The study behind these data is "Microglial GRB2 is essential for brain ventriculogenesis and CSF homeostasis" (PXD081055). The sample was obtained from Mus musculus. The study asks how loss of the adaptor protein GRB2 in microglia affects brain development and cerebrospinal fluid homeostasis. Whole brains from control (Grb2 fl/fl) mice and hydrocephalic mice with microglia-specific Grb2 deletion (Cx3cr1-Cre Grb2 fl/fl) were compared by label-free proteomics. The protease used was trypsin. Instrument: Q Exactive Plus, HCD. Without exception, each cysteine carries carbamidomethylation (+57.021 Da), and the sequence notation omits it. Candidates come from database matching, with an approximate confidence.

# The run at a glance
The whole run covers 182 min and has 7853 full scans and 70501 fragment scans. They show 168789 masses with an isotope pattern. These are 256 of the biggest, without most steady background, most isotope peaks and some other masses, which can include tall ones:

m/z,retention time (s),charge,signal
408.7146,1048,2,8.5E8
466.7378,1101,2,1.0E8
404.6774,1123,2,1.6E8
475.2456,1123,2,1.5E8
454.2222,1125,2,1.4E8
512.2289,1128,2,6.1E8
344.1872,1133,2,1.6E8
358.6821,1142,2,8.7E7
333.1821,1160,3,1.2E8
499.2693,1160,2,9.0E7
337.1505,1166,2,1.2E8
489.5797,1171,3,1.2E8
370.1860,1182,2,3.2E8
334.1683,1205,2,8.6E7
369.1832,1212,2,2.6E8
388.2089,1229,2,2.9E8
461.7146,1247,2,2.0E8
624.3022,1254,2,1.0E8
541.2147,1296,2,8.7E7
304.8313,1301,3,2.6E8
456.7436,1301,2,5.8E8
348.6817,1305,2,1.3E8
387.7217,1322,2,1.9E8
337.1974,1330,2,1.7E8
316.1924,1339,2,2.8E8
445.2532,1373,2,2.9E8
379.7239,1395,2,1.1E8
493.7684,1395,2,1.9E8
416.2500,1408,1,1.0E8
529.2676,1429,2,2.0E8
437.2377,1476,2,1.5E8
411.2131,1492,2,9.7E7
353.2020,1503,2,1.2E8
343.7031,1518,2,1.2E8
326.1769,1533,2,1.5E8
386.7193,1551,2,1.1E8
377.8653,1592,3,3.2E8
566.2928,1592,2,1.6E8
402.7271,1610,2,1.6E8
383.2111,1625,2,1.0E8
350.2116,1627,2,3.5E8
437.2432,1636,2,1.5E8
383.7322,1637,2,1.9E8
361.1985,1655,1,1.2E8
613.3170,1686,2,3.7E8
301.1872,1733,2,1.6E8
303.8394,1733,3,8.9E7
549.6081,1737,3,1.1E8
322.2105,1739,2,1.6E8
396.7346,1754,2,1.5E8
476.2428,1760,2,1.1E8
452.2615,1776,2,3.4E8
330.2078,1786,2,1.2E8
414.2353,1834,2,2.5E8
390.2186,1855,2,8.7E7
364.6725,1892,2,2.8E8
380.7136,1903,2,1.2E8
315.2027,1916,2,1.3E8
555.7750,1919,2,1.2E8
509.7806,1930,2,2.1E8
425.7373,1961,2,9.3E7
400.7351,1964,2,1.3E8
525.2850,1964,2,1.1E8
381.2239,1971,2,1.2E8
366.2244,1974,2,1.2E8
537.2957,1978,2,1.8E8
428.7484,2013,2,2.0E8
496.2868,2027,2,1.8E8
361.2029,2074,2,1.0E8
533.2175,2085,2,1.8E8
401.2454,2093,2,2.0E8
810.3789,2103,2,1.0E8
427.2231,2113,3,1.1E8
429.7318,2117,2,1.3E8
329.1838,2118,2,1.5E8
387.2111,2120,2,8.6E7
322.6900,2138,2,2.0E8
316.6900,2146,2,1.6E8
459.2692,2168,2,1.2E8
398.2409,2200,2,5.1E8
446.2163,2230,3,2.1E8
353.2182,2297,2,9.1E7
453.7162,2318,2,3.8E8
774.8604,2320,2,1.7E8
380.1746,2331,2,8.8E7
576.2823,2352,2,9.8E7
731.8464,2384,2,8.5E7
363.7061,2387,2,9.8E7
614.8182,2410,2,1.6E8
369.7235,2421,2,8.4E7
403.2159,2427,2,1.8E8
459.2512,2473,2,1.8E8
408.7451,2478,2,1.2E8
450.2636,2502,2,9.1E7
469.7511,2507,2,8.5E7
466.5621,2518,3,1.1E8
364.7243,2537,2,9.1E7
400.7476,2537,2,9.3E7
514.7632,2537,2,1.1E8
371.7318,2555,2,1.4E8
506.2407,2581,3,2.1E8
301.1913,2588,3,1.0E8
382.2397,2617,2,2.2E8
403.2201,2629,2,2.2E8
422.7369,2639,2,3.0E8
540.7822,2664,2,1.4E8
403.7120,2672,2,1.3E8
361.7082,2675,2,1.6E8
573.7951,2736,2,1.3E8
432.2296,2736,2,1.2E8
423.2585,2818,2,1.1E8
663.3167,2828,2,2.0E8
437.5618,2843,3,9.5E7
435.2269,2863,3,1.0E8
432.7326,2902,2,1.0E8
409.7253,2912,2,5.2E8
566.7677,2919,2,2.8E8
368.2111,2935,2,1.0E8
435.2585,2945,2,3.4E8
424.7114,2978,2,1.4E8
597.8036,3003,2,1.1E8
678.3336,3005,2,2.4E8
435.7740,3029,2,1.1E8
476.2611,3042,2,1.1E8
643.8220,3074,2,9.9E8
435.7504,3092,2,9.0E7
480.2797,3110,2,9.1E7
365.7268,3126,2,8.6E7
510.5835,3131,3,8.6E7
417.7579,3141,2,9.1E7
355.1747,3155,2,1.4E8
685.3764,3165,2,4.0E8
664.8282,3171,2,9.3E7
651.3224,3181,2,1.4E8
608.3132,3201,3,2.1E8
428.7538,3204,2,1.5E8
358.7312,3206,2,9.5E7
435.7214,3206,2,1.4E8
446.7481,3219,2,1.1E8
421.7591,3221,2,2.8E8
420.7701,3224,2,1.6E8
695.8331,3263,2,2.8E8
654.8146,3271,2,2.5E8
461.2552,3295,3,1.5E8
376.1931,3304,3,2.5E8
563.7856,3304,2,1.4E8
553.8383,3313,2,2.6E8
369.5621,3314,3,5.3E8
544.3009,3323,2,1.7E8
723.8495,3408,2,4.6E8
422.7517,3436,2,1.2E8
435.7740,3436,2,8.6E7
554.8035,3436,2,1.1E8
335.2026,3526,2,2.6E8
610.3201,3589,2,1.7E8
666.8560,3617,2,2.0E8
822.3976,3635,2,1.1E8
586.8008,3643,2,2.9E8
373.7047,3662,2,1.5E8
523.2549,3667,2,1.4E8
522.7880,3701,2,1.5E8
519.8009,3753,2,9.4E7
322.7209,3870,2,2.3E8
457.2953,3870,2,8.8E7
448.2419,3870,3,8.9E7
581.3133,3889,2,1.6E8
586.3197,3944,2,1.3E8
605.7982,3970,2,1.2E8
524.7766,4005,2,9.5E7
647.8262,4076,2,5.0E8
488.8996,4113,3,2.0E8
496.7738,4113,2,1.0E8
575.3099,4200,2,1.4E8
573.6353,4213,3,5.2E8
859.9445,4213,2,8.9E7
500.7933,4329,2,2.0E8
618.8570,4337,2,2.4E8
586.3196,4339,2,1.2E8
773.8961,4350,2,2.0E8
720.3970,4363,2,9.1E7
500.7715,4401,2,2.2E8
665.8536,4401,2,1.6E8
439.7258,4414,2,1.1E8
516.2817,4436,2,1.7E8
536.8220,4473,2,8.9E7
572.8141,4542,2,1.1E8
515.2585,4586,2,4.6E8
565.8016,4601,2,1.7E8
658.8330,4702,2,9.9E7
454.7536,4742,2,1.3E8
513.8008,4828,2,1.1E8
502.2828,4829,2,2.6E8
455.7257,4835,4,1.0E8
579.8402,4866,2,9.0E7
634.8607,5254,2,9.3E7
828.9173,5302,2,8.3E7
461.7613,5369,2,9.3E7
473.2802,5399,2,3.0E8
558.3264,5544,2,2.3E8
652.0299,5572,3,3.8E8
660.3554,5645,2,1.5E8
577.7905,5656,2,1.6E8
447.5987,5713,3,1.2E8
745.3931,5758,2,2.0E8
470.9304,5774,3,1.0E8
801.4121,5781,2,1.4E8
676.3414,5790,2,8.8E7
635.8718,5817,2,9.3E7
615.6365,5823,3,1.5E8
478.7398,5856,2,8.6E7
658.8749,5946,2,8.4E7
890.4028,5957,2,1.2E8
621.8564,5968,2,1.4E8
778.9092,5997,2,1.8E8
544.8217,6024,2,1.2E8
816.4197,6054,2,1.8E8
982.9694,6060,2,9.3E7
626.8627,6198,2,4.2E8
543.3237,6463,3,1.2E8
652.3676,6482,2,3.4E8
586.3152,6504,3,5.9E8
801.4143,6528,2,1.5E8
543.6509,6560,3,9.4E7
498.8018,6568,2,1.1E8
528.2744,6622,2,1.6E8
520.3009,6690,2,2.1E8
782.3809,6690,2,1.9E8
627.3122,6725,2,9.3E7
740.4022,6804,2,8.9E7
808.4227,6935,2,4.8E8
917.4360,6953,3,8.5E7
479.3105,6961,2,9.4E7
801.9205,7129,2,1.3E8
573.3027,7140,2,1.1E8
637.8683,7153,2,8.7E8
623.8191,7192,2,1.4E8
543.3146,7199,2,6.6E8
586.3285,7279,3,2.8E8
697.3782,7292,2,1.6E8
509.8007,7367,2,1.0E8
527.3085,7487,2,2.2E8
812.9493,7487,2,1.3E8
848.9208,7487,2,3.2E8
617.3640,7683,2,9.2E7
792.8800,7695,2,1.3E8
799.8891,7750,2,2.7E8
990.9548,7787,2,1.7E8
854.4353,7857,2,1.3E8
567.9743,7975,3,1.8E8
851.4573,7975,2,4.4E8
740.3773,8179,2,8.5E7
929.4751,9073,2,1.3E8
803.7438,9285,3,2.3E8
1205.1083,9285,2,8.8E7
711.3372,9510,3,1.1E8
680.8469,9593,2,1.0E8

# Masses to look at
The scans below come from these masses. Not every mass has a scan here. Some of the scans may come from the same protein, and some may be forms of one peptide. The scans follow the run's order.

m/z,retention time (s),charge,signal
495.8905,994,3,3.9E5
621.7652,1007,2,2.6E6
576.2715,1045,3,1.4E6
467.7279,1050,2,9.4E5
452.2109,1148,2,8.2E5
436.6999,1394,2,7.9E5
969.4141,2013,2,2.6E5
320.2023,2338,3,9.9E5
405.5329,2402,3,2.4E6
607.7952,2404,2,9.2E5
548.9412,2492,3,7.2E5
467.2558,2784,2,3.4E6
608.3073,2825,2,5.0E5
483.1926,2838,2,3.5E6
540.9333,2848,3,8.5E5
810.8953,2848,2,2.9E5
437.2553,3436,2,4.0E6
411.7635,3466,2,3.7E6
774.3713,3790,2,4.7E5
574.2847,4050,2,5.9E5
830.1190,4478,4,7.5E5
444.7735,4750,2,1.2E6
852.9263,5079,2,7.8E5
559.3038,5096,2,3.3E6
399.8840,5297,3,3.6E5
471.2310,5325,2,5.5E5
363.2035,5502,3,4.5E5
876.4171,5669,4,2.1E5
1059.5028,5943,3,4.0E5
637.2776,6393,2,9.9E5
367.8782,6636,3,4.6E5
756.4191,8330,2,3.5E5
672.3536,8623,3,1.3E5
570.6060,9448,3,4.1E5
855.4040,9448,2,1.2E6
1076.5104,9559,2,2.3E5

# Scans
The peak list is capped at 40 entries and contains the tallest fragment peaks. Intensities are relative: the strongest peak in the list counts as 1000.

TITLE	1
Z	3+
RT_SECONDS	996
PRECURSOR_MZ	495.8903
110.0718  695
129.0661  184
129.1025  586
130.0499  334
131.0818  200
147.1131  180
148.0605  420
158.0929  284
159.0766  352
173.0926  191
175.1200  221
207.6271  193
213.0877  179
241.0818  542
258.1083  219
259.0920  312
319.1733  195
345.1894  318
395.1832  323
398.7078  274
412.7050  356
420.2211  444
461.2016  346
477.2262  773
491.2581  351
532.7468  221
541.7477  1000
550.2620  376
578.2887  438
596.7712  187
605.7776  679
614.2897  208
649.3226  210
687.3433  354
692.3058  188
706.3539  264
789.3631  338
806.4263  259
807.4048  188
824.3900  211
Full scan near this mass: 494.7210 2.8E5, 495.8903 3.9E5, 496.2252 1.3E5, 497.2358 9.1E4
Fragment matches: 110.0718 [immonium H], 130.0499 [y1-H2O], 131.0818 [internal-SA-CO], 148.0605 [y1], 159.0766 [internal-SA], 258.1083 [y2-H2O], 259.0920 [y2-NH3], 345.1894 [b3], 412.7050 [b8++], 477.2262 [b9++], 532.7468 [b10-H2O++], 541.7477 [b10++], 596.7712 [b11-H2O++], 605.7776 [b11++], 687.3433 [b7]
Possible identities:
1) SRTPSASHEEQQE | very high, 99%

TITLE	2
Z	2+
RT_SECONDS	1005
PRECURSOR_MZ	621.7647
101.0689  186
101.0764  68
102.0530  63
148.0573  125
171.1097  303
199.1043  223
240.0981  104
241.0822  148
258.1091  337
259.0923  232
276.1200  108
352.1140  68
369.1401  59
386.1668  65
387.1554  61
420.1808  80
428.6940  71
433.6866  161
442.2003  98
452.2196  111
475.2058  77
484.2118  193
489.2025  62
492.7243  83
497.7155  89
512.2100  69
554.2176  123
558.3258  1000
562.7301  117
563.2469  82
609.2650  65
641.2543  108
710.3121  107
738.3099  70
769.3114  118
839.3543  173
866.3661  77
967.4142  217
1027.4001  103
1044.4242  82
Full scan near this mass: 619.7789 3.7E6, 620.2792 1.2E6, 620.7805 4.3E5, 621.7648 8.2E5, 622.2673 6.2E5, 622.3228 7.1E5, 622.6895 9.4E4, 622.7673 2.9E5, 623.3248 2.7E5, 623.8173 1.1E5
Fragment matches: 258.1091 [y2-H2O], 259.0923 [y2-NH3], 276.1200 [y2], 386.1668 [y3-H2O], 387.1554 [y3-NH3], 420.1808 [b8++], 475.2058 [b9-H2O++], 484.2118 [b9++], 562.7301 [y10-NH3++], 609.2650 [internal-PSASHE], 710.3121 [b7], 839.3543 [b8], 967.4142 [b9], 1027.4001 [y9-NH3], 1044.4242 [y9]
Possible identities:
1) TPSASHEEQQE | high, 90%

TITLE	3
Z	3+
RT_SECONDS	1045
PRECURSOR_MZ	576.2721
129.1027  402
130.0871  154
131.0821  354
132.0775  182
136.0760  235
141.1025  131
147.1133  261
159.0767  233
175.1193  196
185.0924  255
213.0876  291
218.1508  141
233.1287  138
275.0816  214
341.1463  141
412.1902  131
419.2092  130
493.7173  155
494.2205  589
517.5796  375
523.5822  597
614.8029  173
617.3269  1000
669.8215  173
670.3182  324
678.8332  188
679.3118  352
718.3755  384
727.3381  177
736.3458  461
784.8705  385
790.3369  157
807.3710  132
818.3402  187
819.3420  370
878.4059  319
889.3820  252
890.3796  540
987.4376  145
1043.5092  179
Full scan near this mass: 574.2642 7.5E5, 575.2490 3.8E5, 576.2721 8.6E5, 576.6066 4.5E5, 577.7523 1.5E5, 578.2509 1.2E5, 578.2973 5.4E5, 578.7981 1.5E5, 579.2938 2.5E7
Fragment matches: 129.1027 [y1-H2O], 130.0871 [y1-NH3], 131.0821 [a2], 147.1133 [y1], 159.0767 [b2], 185.0924 [internal-SP], 213.0876 [internal-PD], 218.1508 [y2], 341.1463 [internal-PDQ], 523.5822 [y15+++], 614.8029 [y12++], 617.3269 [y6], 669.8215 [y13-H2O++], 670.3182 [y13-NH3++], 678.8332 [y13++], 718.3755 [y7], 727.3381 [y14-H2O++], 736.3458 [y14++], 784.8705 [y15++], 1043.5092 [y10]
Possible identities:
1) ASPDQNASTHTPQSSAK | very high, 99%

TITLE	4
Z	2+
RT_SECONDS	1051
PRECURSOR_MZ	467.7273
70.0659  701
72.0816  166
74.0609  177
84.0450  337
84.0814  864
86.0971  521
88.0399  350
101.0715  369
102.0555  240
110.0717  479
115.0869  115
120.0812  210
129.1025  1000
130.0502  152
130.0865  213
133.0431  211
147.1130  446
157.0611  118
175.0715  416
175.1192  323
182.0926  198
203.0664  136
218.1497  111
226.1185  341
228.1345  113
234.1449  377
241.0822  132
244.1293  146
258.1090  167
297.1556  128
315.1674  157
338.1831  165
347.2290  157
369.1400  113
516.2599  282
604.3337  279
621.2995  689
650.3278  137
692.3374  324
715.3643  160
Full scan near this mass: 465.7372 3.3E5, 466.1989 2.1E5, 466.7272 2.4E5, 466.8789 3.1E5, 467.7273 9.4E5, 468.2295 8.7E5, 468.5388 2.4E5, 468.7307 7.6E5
Fragment matches: 84.0450 [immonium E-H2O], 84.0814 [immonium K-NH3], 86.0971 [immonium L/I], 88.0399 [a1], 101.0715 [immonium Q], 102.0555 [immonium E], 129.1025 [y1-H2O], 130.0865 [y1-NH3], 147.1130 [y1], 175.0715 [a2], 203.0664 [b2], 234.1449 [y2], 347.2290 [y3], 604.3337 [y5], 715.3643 [y6-NH3]
Possible identities:
1) DSQEQLSK | very high, 99%

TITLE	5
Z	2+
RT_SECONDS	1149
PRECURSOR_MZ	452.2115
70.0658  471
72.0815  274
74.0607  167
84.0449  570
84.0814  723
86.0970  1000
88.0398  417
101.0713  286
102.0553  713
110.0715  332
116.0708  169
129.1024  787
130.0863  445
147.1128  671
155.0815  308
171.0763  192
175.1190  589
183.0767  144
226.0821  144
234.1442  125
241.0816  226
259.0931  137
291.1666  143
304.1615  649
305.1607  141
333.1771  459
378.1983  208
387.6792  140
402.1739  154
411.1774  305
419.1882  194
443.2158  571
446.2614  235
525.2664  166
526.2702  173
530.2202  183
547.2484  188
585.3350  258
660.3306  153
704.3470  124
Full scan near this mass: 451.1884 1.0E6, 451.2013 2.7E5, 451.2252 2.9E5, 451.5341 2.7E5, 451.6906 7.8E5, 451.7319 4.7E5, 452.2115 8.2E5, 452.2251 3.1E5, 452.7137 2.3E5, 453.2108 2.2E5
Fragment matches: 84.0449 [immonium E-H2O], 86.0970 [immonium L/I], 88.0398 [immonium D], 101.0713 [a1], 102.0553 [immonium E], 175.1190 [y1], 226.0821 [b2-H2O], 304.1615 [y2], 419.1882 [y3], 530.2202 [y4-NH3], 547.2484 [y4], 660.3306 [y5]
Possible identities:
1) QDLQDER | very high, 99%

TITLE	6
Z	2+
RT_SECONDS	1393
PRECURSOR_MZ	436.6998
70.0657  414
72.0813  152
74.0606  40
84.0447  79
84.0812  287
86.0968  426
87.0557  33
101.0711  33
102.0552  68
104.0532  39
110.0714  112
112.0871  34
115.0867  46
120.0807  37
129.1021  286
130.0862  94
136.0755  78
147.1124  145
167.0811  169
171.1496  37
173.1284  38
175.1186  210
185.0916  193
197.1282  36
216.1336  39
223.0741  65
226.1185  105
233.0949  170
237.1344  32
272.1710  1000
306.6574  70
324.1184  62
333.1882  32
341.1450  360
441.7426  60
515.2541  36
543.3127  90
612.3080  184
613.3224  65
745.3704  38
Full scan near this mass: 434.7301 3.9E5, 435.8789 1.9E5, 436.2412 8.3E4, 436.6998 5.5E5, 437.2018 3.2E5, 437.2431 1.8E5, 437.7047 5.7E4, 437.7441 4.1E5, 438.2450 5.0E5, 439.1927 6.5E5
Fragment matches: 70.0657 [immonium P], 84.0447 [immonium E-H2O], 101.0711 [immonium Q], 102.0552 [a1], 104.0532 [immonium M], 112.0871 [immonium R-NH3], 175.1186 [y1], 233.0949 [a2], 272.1710 [y2], 306.6574 [y5++], 341.1450 [internal-PQD], 515.2541 [y4], 612.3080 [y5]
Possible identities:
1) EMPQDPR | high, 95%

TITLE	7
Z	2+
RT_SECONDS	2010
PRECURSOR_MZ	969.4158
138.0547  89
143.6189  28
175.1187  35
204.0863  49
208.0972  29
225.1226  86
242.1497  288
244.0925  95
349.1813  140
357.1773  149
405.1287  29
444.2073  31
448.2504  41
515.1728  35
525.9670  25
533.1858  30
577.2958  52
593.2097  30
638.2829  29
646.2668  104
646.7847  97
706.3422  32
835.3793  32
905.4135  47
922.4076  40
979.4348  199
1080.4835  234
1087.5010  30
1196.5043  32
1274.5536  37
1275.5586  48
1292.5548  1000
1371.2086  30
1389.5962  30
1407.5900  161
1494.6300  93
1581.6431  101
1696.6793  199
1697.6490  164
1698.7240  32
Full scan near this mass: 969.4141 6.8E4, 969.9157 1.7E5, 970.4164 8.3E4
Fragment matches: 175.1187 [y1], 225.1226 [b2-NH3], 242.1497 [b2], 244.0925 [internal-QD], 349.1813 [y3], 357.1773 [b3], 444.2073 [b4], 448.2504 [y4], 577.2958 [y5], 646.2668 [b6], 646.7847 [y12++], 706.3422 [y6], 835.3793 [y7], 922.4076 [y8], 979.4348 [y9], 1080.4835 [y10], 1274.5536 [y12-H2O], 1275.5586 [y12-H2O iso1], 1292.5548 [y12], 1389.5962 [y13-H2O], 1407.5900 [y13], 1494.6300 [y14], 1581.6431 [y15], 1696.6793 [y16]
Possible identities:
1) LQDSSDPDTGSEEEVSSR | very high, 99%

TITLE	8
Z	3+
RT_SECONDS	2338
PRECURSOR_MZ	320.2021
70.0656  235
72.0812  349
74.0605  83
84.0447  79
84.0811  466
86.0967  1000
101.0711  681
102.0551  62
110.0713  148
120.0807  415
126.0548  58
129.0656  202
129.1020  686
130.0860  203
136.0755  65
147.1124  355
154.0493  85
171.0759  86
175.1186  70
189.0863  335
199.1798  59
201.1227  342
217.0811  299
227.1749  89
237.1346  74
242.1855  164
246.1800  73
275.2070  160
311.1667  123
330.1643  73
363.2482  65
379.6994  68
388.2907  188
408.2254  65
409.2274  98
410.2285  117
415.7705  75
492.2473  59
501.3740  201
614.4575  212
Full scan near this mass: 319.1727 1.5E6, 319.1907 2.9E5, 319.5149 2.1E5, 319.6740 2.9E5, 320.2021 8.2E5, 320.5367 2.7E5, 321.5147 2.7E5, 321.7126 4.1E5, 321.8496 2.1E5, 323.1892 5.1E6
Fragment matches: 74.0605 [y1++], 84.0447 [immonium E-H2O], 84.0811 [immonium K-NH3], 86.0967 [immonium L/I], 101.0711 [a2], 102.0551 [immonium E], 129.0656 [b2], 129.1020 [y1-H2O], 130.0860 [y1-NH3], 147.1124 [y1], 189.0863 [internal-SE-CO], 199.1798 [internal-II-CO], 217.0811 [internal-SE], 227.1749 [internal-II], 242.1855 [internal-LK], 275.2070 [y2], 330.1643 [internal-SEI], 363.2482 [y6-H2O++], 388.2907 [y3], 415.7705 [y7++], 501.3740 [y4], 614.4575 [y5]
Possible identities:
1) GASEIILKK | low, 50%
2) GASEILLKK | low, 50%

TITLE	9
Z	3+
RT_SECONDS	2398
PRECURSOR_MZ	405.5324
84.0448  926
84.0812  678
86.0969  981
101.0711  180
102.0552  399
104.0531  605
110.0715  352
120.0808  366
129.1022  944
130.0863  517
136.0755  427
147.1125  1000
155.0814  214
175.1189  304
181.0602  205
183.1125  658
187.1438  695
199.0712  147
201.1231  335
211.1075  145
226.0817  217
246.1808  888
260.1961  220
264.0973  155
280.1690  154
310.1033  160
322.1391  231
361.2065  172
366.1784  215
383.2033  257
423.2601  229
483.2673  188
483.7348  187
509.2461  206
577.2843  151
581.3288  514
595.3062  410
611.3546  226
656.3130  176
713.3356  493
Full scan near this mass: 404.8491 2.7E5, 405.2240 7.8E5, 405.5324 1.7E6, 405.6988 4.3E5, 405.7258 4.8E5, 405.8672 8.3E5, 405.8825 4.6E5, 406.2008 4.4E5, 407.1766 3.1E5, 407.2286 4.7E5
Fragment matches: 84.0448 [immonium E-H2O], 84.0812 [immonium K-NH3], 86.0969 [immonium L/I], 101.0711 [immonium Q], 102.0552 [a1], 104.0531 [immonium M], 110.0715 [immonium H], 129.1022 [y1-H2O], 130.0863 [y1-NH3], 147.1125 [y1], 226.0817 [b2-H2O], 246.1808 [y2], 361.2065 [y3], 366.1784 [internal-HLD], 611.3546 [y5]
Possible identities:
1) ENMTQHLDVK | high, 90%

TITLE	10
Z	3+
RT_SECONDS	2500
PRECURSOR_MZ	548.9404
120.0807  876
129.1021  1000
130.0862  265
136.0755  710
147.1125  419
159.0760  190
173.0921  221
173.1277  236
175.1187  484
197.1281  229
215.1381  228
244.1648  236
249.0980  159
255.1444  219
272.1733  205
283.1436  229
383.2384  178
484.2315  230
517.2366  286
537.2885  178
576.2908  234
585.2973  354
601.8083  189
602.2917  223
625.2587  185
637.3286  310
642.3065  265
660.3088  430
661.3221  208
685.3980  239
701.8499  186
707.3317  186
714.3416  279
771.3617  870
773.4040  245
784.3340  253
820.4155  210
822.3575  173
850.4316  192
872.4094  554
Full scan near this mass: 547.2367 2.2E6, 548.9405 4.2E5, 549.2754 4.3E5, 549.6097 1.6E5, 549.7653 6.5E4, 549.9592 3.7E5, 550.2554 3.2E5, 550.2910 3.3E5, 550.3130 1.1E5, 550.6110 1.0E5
Fragment matches: 129.1021 [y1-H2O], 130.0862 [y1-NH3], 147.1125 [y1], 383.2384 [y3], 585.2973 [y5], 642.3065 [b6-H2O], 714.3416 [y6], 771.3617 [y7], 773.4040 [b7], 872.4094 [y8]
Possible identities:
1) KIDESSLTGESDHVK | very high, 99%

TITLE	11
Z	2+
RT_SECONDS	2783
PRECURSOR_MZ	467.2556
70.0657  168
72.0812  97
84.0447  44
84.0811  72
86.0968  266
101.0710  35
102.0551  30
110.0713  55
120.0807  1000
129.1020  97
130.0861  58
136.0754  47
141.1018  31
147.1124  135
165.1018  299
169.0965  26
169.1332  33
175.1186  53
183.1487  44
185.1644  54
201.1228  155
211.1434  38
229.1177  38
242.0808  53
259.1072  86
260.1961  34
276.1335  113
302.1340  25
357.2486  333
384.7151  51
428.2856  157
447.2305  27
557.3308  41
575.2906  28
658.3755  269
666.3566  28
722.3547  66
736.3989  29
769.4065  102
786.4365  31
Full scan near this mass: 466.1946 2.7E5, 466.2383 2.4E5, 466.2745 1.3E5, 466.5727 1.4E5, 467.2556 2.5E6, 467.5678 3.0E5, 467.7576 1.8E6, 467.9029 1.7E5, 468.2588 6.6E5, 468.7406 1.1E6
Fragment matches: 70.0657 [immonium P], 84.0447 [immonium E-H2O], 84.0811 [immonium K-NH3], 86.0968 [immonium L/I], 101.0710 [immonium Q], 102.0551 [immonium E], 120.0807 [immonium F], 129.1020 [y1-H2O], 130.0861 [y1-NH3], 141.1018 [internal-AP-CO], 147.1124 [y1], 169.0965 [internal-AP], 183.1487 [internal-PL-CO], 211.1434 [internal-PL], 259.1072 [b2-NH3], 260.1961 [y2], 276.1335 [b2], 302.1340 [internal-TEA], 357.2486 [y3], 384.7151 [y7-H2O++], 428.2856 [y4], 557.3308 [y5], 658.3755 [y6], 769.4065 [y7-NH3], 786.4365 [y7]
Possible identities:
1) FQTEAPLK | very high, 99%

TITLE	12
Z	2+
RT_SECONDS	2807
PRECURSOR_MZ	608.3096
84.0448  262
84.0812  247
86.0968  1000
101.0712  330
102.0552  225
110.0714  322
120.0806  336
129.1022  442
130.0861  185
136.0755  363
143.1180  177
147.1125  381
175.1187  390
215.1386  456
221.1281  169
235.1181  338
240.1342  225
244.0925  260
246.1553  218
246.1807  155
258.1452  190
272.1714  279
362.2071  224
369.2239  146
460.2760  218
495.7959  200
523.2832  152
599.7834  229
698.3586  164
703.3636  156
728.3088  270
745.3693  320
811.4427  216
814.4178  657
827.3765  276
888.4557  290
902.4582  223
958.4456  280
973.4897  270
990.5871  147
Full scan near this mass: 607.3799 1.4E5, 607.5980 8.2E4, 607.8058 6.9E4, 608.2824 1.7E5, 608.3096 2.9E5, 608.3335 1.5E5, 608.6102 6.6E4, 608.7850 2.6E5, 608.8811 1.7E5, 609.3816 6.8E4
Fragment matches: 84.0448 [immonium Q-NH3], 86.0968 [immonium L/I], 101.0712 [immonium Q], 136.0755 [immonium Y], 175.1187 [y1], 240.1342 [b3-H2O], 258.1452 [b3], 272.1714 [y2], 369.2239 [y3], 814.4178 [y7]
Possible identities:
1) SGLGSPYGQPPR | high, 90%

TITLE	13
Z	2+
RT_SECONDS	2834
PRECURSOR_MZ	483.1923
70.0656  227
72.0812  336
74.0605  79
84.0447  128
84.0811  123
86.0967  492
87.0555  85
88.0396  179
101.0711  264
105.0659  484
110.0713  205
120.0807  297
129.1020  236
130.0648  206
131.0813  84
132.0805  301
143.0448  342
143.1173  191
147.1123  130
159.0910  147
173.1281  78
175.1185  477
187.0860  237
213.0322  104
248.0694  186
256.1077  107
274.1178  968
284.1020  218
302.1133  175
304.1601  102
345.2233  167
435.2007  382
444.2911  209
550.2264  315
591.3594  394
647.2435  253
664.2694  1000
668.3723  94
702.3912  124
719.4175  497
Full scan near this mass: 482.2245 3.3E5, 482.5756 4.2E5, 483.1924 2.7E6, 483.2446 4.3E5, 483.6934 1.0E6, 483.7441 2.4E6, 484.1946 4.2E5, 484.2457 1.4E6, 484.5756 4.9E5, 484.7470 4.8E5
Fragment matches: 84.0447 [immonium E-H2O], 87.0555 [immonium N], 88.0396 [a1], 159.0910 [immonium W], 175.1185 [y1], 274.1178 [a2], 284.1020 [b2-H2O], 302.1133 [b2], 304.1601 [y2], 435.2007 [y3], 550.2264 [y4], 647.2435 [y5-NH3], 664.2694 [y5]
Possible identities:
1) DWNDMER | very high, 99%
Further peaks fit a co-eluting peptide: SCQFVAVR/2 at m/z 483.74, with 248.0694 [b2], 345.2233 [y3], 444.2911 [y4], 591.3594 [y5], 719.4175 [y6]

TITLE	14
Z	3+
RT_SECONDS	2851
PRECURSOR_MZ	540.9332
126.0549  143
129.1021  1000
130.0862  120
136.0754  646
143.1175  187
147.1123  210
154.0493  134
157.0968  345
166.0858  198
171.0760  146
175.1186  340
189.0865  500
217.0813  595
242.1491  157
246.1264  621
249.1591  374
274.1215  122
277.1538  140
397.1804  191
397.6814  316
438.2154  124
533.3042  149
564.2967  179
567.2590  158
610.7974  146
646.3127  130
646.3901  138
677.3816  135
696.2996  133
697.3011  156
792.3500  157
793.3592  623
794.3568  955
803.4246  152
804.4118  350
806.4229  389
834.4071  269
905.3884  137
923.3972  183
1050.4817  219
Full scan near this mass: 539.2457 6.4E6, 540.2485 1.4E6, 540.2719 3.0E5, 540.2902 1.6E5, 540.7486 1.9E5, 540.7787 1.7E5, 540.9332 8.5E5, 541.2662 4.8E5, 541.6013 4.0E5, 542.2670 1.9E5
Fragment matches: 129.1021 [y1-H2O], 130.0862 [y1-NH3], 136.0754 [immonium Y], 147.1123 [y1], 189.0865 [a2], 217.0813 [b2], 242.1491 [internal-LAG], 397.1804 [internal-HTSA], 610.7974 [y11++], 646.3127 [y12++], 1050.4817 [y9]
Possible identities:
1) SELAGIEQSHTSAYK | high, 90%

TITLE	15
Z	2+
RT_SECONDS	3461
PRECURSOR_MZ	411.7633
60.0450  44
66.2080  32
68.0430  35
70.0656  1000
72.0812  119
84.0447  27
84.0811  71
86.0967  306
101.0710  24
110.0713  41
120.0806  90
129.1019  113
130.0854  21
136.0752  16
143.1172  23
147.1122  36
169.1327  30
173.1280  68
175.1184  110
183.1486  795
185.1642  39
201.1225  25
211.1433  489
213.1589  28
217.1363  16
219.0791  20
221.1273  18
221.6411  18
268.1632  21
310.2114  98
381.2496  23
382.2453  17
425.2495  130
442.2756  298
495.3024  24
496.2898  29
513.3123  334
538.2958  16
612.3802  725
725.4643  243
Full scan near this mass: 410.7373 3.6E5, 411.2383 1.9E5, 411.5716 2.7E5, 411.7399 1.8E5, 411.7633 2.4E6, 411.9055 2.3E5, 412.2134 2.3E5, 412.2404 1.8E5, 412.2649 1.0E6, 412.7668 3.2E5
Fragment matches: 70.0656 [immonium P], 72.0812 [immonium V], 86.0967 [immonium L/I], 175.1184 [y1], 183.1486 [a2], 185.1642 [internal-LV-CO], 211.1433 [b2], 213.1589 [internal-LV], 221.6411 [y4++], 268.1632 [internal-VAP], 310.2114 [b3], 381.2496 [b4], 425.2495 [y4-NH3], 442.2756 [y4], 496.2898 [y5-NH3], 513.3123 [y5], 612.3802 [y6], 725.4643 [y7]
Possible identities:
1) PLVAPGIR | moderate, 80%
2) LPVPLQR | very low, 15%

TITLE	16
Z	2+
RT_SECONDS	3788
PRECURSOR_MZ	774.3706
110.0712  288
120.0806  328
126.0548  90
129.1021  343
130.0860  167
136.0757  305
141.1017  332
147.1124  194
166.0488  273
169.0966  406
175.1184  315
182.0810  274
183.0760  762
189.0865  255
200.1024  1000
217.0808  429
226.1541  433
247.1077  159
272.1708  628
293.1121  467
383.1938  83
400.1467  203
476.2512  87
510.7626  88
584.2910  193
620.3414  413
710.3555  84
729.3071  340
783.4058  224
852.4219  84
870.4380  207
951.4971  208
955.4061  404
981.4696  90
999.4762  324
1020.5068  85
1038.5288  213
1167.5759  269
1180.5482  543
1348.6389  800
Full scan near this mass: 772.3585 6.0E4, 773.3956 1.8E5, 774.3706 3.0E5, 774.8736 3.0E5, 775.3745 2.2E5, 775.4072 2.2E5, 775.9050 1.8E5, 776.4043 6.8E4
Fragment matches: 120.0806 [immonium F], 136.0757 [immonium Y], 141.1017 [internal-PA-CO], 169.0966 [internal-PA], 182.0810 [y1], 183.0760 [b2-NH3], 189.0865 [internal-SE-CO], 200.1024 [b2], 217.0808 [internal-SE], 226.1541 [internal-PK], 293.1121 [y2-H2O], 620.3414 [internal-PAPKPE], 729.3071 [y6], 955.4061 [y8], 1180.5482 [y10], 1348.6389 [y12]
Possible identities:
1) AQPAPKPEPSFSEY | high, 85%

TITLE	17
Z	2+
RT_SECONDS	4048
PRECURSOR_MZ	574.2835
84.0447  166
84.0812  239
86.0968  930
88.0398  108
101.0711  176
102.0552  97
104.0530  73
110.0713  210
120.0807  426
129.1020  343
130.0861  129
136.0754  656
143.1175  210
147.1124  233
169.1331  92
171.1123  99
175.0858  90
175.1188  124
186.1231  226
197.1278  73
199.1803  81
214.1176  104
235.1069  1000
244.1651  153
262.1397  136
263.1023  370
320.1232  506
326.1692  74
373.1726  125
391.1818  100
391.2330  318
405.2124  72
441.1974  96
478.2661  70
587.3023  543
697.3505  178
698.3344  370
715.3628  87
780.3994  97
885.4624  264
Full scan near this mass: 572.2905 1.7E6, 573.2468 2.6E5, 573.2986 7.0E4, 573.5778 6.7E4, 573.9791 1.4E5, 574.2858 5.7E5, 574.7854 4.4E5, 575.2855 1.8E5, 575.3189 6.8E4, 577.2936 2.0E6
Fragment matches: 84.0447 [immonium E-H2O], 84.0812 [immonium K-NH3], 86.0968 [immonium L/I], 88.0398 [a1], 101.0711 [immonium Q], 102.0552 [immonium E], 120.0807 [immonium F], 129.1020 [y1-H2O], 130.0861 [y1-NH3], 143.1175 [internal-GI-CO], 147.1124 [y1], 169.1331 [internal-PV-CO], 171.1123 [internal-GI], 197.1278 [internal-PV], 235.1069 [a2], 262.1397 [y2], 263.1023 [b2], 320.1232 [b3], 326.1692 [internal-PVE], 373.1726 [y3-H2O], 391.1818 [y3], 441.1974 [internal-PVED], 587.3023 [y5], 697.3505 [y6-H2O], 698.3344 [y6-NH3], 715.3628 [y6], 885.4624 [y8]
Possible identities:
1) DFGIQPVEDK | very high, 99%

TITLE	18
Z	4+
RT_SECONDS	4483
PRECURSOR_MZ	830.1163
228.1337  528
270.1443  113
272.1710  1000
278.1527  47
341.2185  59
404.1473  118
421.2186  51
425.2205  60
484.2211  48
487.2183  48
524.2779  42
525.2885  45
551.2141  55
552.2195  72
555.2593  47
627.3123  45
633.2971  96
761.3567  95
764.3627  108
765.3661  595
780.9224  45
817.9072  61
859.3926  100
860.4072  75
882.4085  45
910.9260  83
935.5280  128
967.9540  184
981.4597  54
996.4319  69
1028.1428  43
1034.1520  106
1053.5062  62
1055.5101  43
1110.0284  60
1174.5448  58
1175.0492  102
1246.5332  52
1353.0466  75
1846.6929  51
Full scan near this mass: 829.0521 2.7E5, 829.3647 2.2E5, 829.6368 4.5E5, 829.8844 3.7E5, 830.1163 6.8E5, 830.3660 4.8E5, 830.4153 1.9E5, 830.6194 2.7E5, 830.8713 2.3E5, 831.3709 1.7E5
Fragment matches: 228.1337 [b2], 272.1710 [y2], 341.2185 [b3], 421.2186 [internal-PVSH], 633.2971 [internal-PVSHPD], 996.4319 [y8], 1246.5332 [y10]
Possible identities:
1) VQIPVSHPDPEPVSDNEDDSYDEEVHDPR as its M+1 isotope | very low, 30%
2) VQIPVSHPDPEPVSDN[Deamidated]EDDSYDEEVHDPR | very low, 20%

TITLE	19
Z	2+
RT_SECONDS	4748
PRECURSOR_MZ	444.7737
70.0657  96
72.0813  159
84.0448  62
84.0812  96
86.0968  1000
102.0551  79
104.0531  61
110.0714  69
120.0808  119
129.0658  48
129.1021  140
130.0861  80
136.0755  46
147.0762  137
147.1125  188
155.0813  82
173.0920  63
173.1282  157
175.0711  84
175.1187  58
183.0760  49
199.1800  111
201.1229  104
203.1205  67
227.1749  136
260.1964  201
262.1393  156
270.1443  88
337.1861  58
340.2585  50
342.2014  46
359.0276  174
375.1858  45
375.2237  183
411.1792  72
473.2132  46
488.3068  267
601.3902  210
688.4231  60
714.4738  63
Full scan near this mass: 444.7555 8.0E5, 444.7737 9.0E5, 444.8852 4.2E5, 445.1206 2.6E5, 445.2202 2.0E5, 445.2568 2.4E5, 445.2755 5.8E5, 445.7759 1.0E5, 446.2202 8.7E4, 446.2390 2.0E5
Fragment matches: 84.0812 [immonium K-NH3], 86.0968 [immonium L/I], 129.1021 [y1-H2O], 130.0861 [y1-NH3], 147.0762 [a2], 147.1125 [y1], 173.1282 [internal-SI-CO], 175.0711 [b2], 199.1800 [internal-IL-CO], 201.1229 [internal-SI], 227.1749 [internal-IL], 262.1393 [y2], 270.1443 [b3-H2O], 340.2585 [internal-ILL], 342.2014 [internal-LID], 375.2237 [y3], 488.3068 [y4], 601.3902 [y5], 714.4738 [y6]
Possible identities:
1) SSILLIDK | very high, 99%

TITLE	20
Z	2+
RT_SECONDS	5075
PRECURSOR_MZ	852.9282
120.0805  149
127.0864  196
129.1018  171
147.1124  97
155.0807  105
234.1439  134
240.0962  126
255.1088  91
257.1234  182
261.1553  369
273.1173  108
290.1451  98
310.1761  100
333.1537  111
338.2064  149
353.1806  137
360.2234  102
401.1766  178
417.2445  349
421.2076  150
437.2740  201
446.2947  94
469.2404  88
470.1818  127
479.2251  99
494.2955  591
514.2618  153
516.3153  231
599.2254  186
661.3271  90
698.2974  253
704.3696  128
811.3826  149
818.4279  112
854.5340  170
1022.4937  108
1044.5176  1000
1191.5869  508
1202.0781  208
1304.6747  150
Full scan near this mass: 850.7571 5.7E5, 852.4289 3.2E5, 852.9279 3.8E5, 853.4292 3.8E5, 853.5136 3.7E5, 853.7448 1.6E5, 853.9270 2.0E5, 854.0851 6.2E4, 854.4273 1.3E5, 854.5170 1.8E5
Fragment matches: 120.0805 [immonium F], 129.1018 [y1-H2O], 147.1124 [y1], 234.1439 [y2], 255.1088 [b3-H2O], 273.1173 [b3], 401.1766 [b4], 446.2947 [y4], 514.2618 [b5], 599.2254 [internal-PENEE], 661.3271 [b6], 698.2974 [internal-PENEEV], 704.3696 [y6], 818.4279 [y7], 1044.5176 [y9], 1191.5869 [y10], 1304.6747 [y11]
Possible identities:
1) GSQQLFPENEEVISK | very high, 99%

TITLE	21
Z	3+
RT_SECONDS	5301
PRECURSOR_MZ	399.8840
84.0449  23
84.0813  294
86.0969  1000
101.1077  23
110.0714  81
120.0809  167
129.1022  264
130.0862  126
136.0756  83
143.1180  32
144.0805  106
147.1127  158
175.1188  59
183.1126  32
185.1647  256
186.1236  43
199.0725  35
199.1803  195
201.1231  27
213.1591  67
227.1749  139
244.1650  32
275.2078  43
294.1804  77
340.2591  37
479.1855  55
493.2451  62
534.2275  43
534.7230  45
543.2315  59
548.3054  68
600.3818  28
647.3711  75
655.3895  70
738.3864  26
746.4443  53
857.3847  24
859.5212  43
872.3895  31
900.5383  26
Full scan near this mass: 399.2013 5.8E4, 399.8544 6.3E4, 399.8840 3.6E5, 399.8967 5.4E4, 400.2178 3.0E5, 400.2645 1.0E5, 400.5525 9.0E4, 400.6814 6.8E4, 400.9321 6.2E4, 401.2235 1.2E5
Fragment matches: 84.0813 [immonium K-NH3], 86.0969 [immonium L/I], 101.1077 [immonium K], 129.1022 [y1-H2O], 130.0862 [y1-NH3], 147.1127 [y1], 185.1647 [a2], 213.1591 [b2], 493.2451 [y8++], 548.3054 [b5], 647.3711 [b6], 872.3895 [y7]
Possible identities:
1) LVIEAVCIMK and a sodium ion in place of a proton (+21.982 Da), position not fixed by the fragments | high, 90%

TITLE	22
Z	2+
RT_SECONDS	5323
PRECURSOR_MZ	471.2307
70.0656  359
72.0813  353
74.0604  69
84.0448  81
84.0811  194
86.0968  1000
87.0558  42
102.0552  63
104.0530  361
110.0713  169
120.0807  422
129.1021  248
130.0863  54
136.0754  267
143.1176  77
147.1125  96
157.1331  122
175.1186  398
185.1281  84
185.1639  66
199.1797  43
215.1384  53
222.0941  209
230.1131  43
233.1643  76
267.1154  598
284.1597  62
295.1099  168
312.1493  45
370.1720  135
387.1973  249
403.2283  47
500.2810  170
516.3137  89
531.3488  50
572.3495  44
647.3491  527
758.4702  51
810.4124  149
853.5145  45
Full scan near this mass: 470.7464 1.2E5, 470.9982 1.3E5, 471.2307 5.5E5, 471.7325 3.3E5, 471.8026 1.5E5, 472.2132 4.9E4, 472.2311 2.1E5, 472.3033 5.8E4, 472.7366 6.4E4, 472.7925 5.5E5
Fragment matches: 70.0656 [immonium P], 86.0968 [immonium L/I], 104.0530 [immonium M], 120.0807 [immonium F], 136.0754 [immonium Y], 175.1186 [y1], 267.1154 [a2], 295.1099 [b2], 370.1720 [y3-NH3], 387.1973 [y3], 500.2810 [y4], 647.3491 [y5], 810.4124 [y6]
Possible identities:
1) MYFLPDR | very high, 99%

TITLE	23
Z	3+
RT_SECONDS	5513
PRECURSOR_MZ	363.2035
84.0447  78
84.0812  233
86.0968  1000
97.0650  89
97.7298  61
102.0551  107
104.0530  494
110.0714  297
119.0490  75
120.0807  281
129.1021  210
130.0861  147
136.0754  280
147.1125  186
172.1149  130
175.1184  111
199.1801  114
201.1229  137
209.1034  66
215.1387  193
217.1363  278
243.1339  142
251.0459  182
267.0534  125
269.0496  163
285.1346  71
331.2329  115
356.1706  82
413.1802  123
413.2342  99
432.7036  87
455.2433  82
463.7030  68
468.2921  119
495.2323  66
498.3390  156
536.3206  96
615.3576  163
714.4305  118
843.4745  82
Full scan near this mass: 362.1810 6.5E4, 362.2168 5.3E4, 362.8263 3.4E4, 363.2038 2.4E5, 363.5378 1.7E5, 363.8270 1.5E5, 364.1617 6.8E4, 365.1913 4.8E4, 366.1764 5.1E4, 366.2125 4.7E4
Fragment matches: 84.0447 [immonium E-H2O], 84.0812 [immonium K-NH3], 86.0968 [immonium L/I], 102.0551 [immonium E], 104.0530 [immonium M], 110.0714 [immonium H], 120.0807 [immonium F], 129.1021 [y1-H2O], 130.0861 [y1-NH3], 147.1125 [y1], 209.1034 [internal-HA], 215.1387 [internal-LE-CO], 217.1363 [a2], 243.1339 [internal-LE], 285.1346 [internal-FH], 331.2329 [y3], 356.1706 [internal-FHA], 413.2342 [y7-H2O++], 468.2921 [y4], 615.3576 [y5], 714.4305 [y6], 843.4745 [y7]
Possible identities:
1) MLEVFHAIK | very high, 99%

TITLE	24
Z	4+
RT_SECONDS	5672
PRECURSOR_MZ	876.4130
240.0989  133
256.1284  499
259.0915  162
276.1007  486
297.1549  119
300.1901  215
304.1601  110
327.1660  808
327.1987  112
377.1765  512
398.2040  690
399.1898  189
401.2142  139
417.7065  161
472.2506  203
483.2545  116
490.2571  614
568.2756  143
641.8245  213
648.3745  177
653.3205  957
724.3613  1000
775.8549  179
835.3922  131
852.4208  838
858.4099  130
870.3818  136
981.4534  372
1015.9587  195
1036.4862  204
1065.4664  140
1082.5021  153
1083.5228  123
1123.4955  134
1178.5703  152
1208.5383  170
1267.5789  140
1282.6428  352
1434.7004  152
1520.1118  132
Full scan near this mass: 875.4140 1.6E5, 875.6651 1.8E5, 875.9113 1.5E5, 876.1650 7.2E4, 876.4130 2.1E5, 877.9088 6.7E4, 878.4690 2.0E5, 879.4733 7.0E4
Fragment matches: 300.1901 [b3], 327.1660 [y5++], 377.1765 [y3], 398.2040 [internal-SNPV], 417.7065 [y7-H2O++], 472.2506 [y4-H2O], 483.2545 [b5-H2O], 490.2571 [y4], 653.3205 [y5], 724.3613 [y6], 835.3922 [y7-NH3], 852.4208 [y7], 981.4534 [y8], 1065.4664 [y9-NH3], 1082.5021 [y9], 1267.5789 [y11]
Possible identities:
1) SVISNPNENLINSNPVHNSDSANTEQAYLSDR as its M+3 isotope | very low, 15%
2) SVISNPNENLIN[Deamidated]SNPVHNSDSANTEQAYLSDR as its M+2 isotope | very low, 15%
3) SVISNPNENLINSN[Deamidated]PVHNSDSANTEQAYLSDR as its M+2 isotope | very low, 15%
4) SVISNPN[Deamidated]ENLINSNPVHNSDSANTEQAYLSDR as its M+2 isotope | very low, 15%

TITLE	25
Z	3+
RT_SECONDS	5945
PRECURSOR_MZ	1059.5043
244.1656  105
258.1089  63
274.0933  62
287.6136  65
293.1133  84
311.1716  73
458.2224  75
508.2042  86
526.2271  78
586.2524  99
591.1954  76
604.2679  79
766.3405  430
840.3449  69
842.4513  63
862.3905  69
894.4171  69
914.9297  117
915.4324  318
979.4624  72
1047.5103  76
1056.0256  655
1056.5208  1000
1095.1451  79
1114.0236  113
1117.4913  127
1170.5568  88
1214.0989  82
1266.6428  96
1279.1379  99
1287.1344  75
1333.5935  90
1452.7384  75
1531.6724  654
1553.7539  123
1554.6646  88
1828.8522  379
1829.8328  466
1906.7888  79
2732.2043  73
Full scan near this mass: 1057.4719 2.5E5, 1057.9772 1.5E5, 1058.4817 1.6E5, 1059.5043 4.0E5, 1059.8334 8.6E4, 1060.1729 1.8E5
Fragment matches: 244.1656 [y2], 311.1716 [b3-H2O], 458.2224 [b4], 508.2042 [internal-SQEY], 604.2679 [b5-NH3], 915.4324 [y15++], 979.4624 [y16++], 1047.5103 [y18-H2O++], 1056.5208 [y18++], 1114.0236 [y19++], 1170.5568 [y20++], 1214.0989 [y21++], 1266.6428 [y11], 1452.7384 [y12], 1553.7539 [y13]
Possible identities:
1) LSQEYESIDPGQQ[Deamidated]FTWEHSNLEANKPK | low, 45%
2) LSQEYESIDPGQQFTWEHSNLEANKPK as its M+1 isotope | very low, 30%
3) LSQEYESIDPGQ[Deamidated]QFTWEHSNLEANKPK | very low, 10%

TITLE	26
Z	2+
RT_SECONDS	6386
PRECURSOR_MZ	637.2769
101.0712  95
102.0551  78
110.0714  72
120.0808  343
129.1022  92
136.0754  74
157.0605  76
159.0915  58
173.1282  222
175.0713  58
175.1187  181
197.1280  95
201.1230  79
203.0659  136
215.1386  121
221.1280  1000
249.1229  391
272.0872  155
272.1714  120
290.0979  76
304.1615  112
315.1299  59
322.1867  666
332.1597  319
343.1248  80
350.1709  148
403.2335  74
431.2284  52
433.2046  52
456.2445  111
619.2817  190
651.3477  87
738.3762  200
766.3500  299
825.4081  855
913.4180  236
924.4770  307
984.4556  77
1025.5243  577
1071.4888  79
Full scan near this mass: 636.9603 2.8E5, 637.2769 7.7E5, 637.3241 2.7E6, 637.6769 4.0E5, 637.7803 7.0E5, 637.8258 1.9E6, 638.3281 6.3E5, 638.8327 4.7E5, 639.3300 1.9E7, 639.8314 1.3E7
Fragment matches: 102.0551 [immonium E], 120.0808 [immonium F], 159.0915 [immonium W], 175.0713 [a2], 175.1187 [y1], 203.0659 [b2], 272.0872 [b3-H2O], 290.0979 [b3], 304.1615 [y2], 343.1248 [b4-H2O], 433.2046 [y3], 619.2817 [y4], 766.3500 [y5], 913.4180 [y6], 984.4556 [y7], 1071.4888 [y8]
Possible identities:
1) SDSAFFWEER | very high, 99%
Further peaks fit a co-eluting peptide: TFTVSSTLDFR/2 at m/z 637.32, with 249.1229 [b2], 322.1867 [y2], 350.1709 [b3], 651.3477 [y5], 738.3762 [y6], 825.4081 [y7], 924.4770 [y8], 1025.5243 [y9]

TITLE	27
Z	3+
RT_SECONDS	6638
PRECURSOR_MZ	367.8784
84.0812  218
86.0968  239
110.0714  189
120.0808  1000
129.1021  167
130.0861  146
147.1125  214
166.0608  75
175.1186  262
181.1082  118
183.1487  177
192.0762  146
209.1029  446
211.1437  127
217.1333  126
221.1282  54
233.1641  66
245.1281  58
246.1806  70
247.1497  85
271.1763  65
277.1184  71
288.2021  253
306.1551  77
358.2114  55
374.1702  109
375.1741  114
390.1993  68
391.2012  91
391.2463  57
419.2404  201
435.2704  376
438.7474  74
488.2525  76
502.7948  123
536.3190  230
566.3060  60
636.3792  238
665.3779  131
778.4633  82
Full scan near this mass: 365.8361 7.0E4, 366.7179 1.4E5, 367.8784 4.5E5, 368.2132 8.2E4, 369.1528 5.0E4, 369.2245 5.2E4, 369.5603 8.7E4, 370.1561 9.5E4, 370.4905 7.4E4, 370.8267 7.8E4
Fragment matches: 86.0968 [immonium L/I], 110.0714 [immonium H], 120.0808 [immonium F], 175.1186 [y1], 181.1082 [a2], 183.1487 [internal-PL-CO], 209.1029 [b2], 211.1437 [internal-PL], 271.1763 [y2-NH3], 288.2021 [y2], 306.1551 [b3], 358.2114 [internal-PLF], 391.2463 [a4], 419.2404 [b4], 435.2704 [y3], 438.7474 [y7-NH3++], 536.3190 [y4], 566.3060 [b5], 665.3779 [y5-H2O], 778.4633 [y6-H2O]
Possible identities:
1) AHPLFTFLR | very high, 99%

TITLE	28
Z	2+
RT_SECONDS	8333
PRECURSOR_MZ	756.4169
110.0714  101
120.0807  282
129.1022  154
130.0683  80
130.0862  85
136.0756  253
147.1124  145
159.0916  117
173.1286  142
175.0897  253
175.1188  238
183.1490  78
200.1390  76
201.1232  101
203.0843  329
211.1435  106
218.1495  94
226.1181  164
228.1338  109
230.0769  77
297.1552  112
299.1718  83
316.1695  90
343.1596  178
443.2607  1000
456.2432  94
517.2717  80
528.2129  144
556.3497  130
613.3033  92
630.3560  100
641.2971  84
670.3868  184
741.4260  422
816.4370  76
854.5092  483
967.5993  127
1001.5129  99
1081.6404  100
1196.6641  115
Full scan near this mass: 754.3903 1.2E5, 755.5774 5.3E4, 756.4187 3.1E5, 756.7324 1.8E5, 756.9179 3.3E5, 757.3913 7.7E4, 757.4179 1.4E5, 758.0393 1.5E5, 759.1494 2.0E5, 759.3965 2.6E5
Fragment matches: 129.1022 [y1-H2O], 130.0862 [y1-NH3], 147.1124 [y1], 175.0897 [a2], 183.1490 [internal-LP-CO], 200.1390 [y2-H2O], 201.1232 [y2-NH3], 203.0843 [b2], 211.1435 [internal-LP], 218.1495 [y2], 226.1181 [internal-PQ], 228.1338 [internal-NL], 230.0769 [internal-DN], 297.1552 [internal-PQA], 299.1718 [internal-LAN], 316.1695 [b3], 343.1596 [internal-LDN], 443.2607 [y4], 456.2432 [internal-LDNL], 528.2129 [b5-NH3], 556.3497 [y5], 641.2971 [b6-NH3], 670.3868 [y6], 741.4260 [y7], 854.5092 [y8], 967.5993 [y9], 1081.6404 [y10], 1196.6641 [y11]
Possible identities:
1) MALDNLLANLPQAK | very high, 99%

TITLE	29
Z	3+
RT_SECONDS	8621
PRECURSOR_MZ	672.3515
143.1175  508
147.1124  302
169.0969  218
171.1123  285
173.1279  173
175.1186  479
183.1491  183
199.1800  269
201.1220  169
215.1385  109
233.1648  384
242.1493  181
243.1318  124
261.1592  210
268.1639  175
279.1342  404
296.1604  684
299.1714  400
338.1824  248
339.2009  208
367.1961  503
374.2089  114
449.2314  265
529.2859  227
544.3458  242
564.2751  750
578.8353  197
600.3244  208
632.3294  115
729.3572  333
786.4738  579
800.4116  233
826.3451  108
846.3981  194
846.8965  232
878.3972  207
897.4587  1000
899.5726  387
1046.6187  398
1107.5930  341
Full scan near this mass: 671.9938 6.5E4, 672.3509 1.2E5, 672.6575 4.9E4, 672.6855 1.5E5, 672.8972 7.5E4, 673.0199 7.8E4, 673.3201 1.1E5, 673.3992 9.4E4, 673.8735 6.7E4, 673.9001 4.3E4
Fragment matches: 175.1186 [y1], 242.1493 [internal-ALG], 268.1639 [a3], 279.1342 [b3-NH3], 296.1604 [b3], 299.1714 [internal-LGQ], 339.2009 [a4], 367.1961 [b4], 449.2314 [y8++], 529.2859 [y4], 600.3244 [y5], 729.3572 [y6], 800.4116 [y7], 897.4587 [y8], 1107.5930 [y10]
Possible identities:
1) [Gln->pyro-Glu]-QLAALGQNEPLPAEAPWAR | very high, 99%

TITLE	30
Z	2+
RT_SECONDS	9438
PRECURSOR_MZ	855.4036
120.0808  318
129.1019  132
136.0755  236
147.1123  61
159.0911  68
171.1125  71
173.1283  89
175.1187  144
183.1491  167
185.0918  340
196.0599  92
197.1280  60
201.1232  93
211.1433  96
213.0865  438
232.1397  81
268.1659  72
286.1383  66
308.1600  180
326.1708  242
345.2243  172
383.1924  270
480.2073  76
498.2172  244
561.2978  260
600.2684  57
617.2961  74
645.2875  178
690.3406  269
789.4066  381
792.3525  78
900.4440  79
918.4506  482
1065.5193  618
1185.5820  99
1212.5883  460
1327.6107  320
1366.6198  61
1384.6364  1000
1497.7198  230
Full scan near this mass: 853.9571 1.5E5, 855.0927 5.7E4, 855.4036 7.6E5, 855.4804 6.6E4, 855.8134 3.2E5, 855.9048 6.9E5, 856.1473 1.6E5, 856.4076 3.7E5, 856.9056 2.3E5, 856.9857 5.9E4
Fragment matches: 120.0808 [immonium F], 171.1125 [internal-LG], 175.1187 [y1], 183.1491 [internal-PL-CO], 185.0918 [a2], 211.1433 [internal-PL], 213.0865 [b2], 232.1397 [y2], 268.1659 [internal-PLG], 286.1383 [internal-LGD], 308.1600 [b3-H2O], 326.1708 [b3], 345.2243 [y3], 383.1924 [b4], 480.2073 [b5-H2O], 498.2172 [b5], 561.2978 [y5], 617.2961 [a6], 645.2875 [b6], 690.3406 [y6], 789.4066 [y7], 792.3525 [b7], 900.4440 [y8-H2O], 918.4506 [y8], 1065.5193 [y9], 1212.5883 [y10], 1327.6107 [y11], 1366.6198 [y12-H2O], 1384.6364 [y12], 1497.7198 [y13]
Possible identities:
1) DPLGDFFEVESELGR | very high, 99%

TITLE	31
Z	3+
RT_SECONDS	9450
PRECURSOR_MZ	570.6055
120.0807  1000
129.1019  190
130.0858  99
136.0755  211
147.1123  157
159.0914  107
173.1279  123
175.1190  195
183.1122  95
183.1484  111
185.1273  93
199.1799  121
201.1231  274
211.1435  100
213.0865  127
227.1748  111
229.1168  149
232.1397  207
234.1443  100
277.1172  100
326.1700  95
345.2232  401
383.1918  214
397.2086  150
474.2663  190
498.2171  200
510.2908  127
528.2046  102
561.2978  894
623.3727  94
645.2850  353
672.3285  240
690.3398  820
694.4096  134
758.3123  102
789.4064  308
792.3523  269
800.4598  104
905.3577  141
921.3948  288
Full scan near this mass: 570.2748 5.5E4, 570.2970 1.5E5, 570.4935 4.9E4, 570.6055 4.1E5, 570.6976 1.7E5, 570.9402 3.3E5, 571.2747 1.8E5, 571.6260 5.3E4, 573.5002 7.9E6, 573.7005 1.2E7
The same neutral mass as scan 30, at another charge and at about the same time. Recurring here: that scan's b6, b7, y1, y2, y3, y5, y6 and y7.
Fragment matches: 120.0807 [immonium F], 175.1190 [y1], 183.1484 [internal-PL-CO], 201.1231 [internal-EV-CO], 211.1435 [internal-PL], 213.0865 [b2], 229.1168 [internal-EV], 232.1397 [y2], 277.1172 [internal-FE], 326.1700 [b3], 345.2232 [y3], 383.1918 [b4], 474.2663 [y4], 498.2171 [b5], 561.2978 [y5], 645.2850 [b6], 672.3285 [y6-H2O], 690.3398 [y6], 789.4064 [y7], 792.3523 [b7], 921.3948 [b8]
Possible identities:
1) DPLGDFFEVESELGR | very high, 98%

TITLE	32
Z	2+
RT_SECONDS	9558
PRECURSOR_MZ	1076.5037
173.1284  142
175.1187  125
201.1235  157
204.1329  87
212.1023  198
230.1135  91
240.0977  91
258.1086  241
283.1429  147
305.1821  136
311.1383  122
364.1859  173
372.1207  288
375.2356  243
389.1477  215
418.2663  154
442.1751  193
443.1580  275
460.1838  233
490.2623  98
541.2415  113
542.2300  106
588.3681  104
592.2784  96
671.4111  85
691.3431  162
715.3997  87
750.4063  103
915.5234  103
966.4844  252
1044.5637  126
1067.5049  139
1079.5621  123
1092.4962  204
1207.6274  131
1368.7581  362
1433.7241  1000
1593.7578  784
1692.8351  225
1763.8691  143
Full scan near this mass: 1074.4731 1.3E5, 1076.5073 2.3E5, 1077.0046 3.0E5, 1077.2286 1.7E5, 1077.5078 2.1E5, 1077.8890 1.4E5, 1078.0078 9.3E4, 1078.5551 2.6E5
Fragment matches: 173.1284 [internal-LS-CO], 175.1187 [y1], 201.1235 [internal-LS], 230.1135 [a2], 240.0977 [b2-H2O], 258.1086 [b2], 372.1207 [b3-NH3], 375.2356 [y3], 389.1477 [b3], 442.1751 [b4-H2O], 443.1580 [b4-NH3], 460.1838 [b4], 490.2623 [y4], 541.2415 [b5-H2O], 542.2300 [b5-NH3], 750.4063 [y6], 966.4844 [y8], 1067.5049 [precursor-H2O++], 1079.5621 [y9], 1207.6274 [y10], 1433.7241 [y12], 1593.7578 [y13], 1692.8351 [y14], 1763.8691 [y15]
Possible identities:
1) QEMAVCPEQLSEFLDSLR | very high, 99%

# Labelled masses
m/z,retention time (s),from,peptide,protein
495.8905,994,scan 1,SRTPSASHEEQQE,Sgta
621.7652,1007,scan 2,TPSASHEEQQE,Sgta
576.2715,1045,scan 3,ASPDQNASTHTPQSSAK,Clint1
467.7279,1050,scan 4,DSQEQLSK,Rock2
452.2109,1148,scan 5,QDLQDER,Rock2
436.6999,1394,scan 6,EMPQDPR,Sgta
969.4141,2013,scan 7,LQDSSDPDTGSEEEVSSR,Arhgef2
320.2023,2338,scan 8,GASEIILKK (I or L uncertain),Atp2b1
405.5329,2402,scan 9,ENMTQHLDVK,Atp2b4
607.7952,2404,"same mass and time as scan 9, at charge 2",ENMTQHLDVK,Atp2b4
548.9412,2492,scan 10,KIDESSLTGESDHVK,Atp2b1 (or a close relative)
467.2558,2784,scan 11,FQTEAPLK,Atp2b4
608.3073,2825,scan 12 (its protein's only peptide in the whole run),SGLGSPYGQPPR,Pdlim4 (rests on one peptide)
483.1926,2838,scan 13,DWNDMER,Actr1a (or a close relative)
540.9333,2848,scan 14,SELAGIEQSHTSAYK,Btbd8
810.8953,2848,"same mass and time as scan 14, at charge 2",SELAGIEQSHTSAYK,Btbd8
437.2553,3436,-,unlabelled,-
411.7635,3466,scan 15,PLVAPGIR (uncertain),-
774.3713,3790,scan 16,AQPAPKPEPSFSEY,Sirpa
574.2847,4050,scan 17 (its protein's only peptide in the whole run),DFGIQPVEDK,Atxn7l3b (rests on one peptide)
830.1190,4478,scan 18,VQIPVSHPDPEPVSDNEDDSYDEEVHDPR as its M+1 isotope (only a guess),"Tjp1, if the peptide is right"
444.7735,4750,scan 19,SSILLIDK,Synpo
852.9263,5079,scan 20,GSQQLFPENEEVISK,Btbd8
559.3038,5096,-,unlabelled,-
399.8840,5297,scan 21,LVIEAVCIMK with a sodium ion in place of a proton (+21.982 Da) (unlocalised),Dnah1
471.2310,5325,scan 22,MYFLPDR,Rims1
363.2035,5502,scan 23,MLEVFHAIK,Copb1
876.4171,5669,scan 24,SVISNPNENLINSNPVHNSDSANTEQAYLSDR as its M+3 isotope (only a guess),"Btbd8, if the peptide is right"
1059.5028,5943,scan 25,LSQEYESIDPGQQ[Deamidated]FTWEHSNLEANKPK (modification uncertain),Ptprs
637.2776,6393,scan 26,SDSAFFWEER,Rock2 (or a close relative)
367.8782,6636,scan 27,AHPLFTFLR,Gpx1
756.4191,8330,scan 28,MALDNLLANLPQAK,Gapvd1
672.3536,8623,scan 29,[Gln->pyro-Glu]-QLAALGQNEPLPAEAPWAR,Arhgef2
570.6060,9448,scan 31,DPLGDFFEVESELGR,Camk4
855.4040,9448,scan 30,DPLGDFFEVESELGR,Camk4
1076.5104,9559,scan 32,QEMAVCPEQLSEFLDSLR,Necab2

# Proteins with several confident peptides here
- Scans 1, 2 and 6: 3 peptides of Small glutamine-rich tetratricopeptide repeat-containing protein alpha (Sgta, Q8BJU0). These scans cover residues 71-77 and 303-315 of its 315 residues.
- Scans 4, 5 and 26: 3 peptides of Rho-associated protein kinase 2 (Rock2, P70336). These scans cover residues 132-141, 902-908 and 998-1005 of its 1388 residues. 1 of the peptides could also come from a close relative.
- Scans 7 and 29: 2 peptides of Rho guanine nucleotide exchange factor 2 (Arhgef2, Q60875). These scans cover residues 858-876 and 936-953 of its 985 residues.
- Scans 8 and 10: 2 peptides of Plasma membrane calcium-transporting ATPase 1 (Atp2b1, G5E829). These scans cover residues 237-251 and 602-610 of its 1220 residues. 1 of the peptides could also come from a close relative.
- Scans 9 and 11: 2 peptides of Calcium-transporting ATPase (Atp2b4, E9Q828). These scans cover residues 1111-1118 and 1122-1131 of its 1172 residues.
- Scans 14 and 20: 2 peptides of BTB/POZ domain-containing protein 8 (Btbd8, D3YUB6). These scans cover residues 1023-1037 and 1503-1517 of its 1751 residues. Scan 24 may belong here too.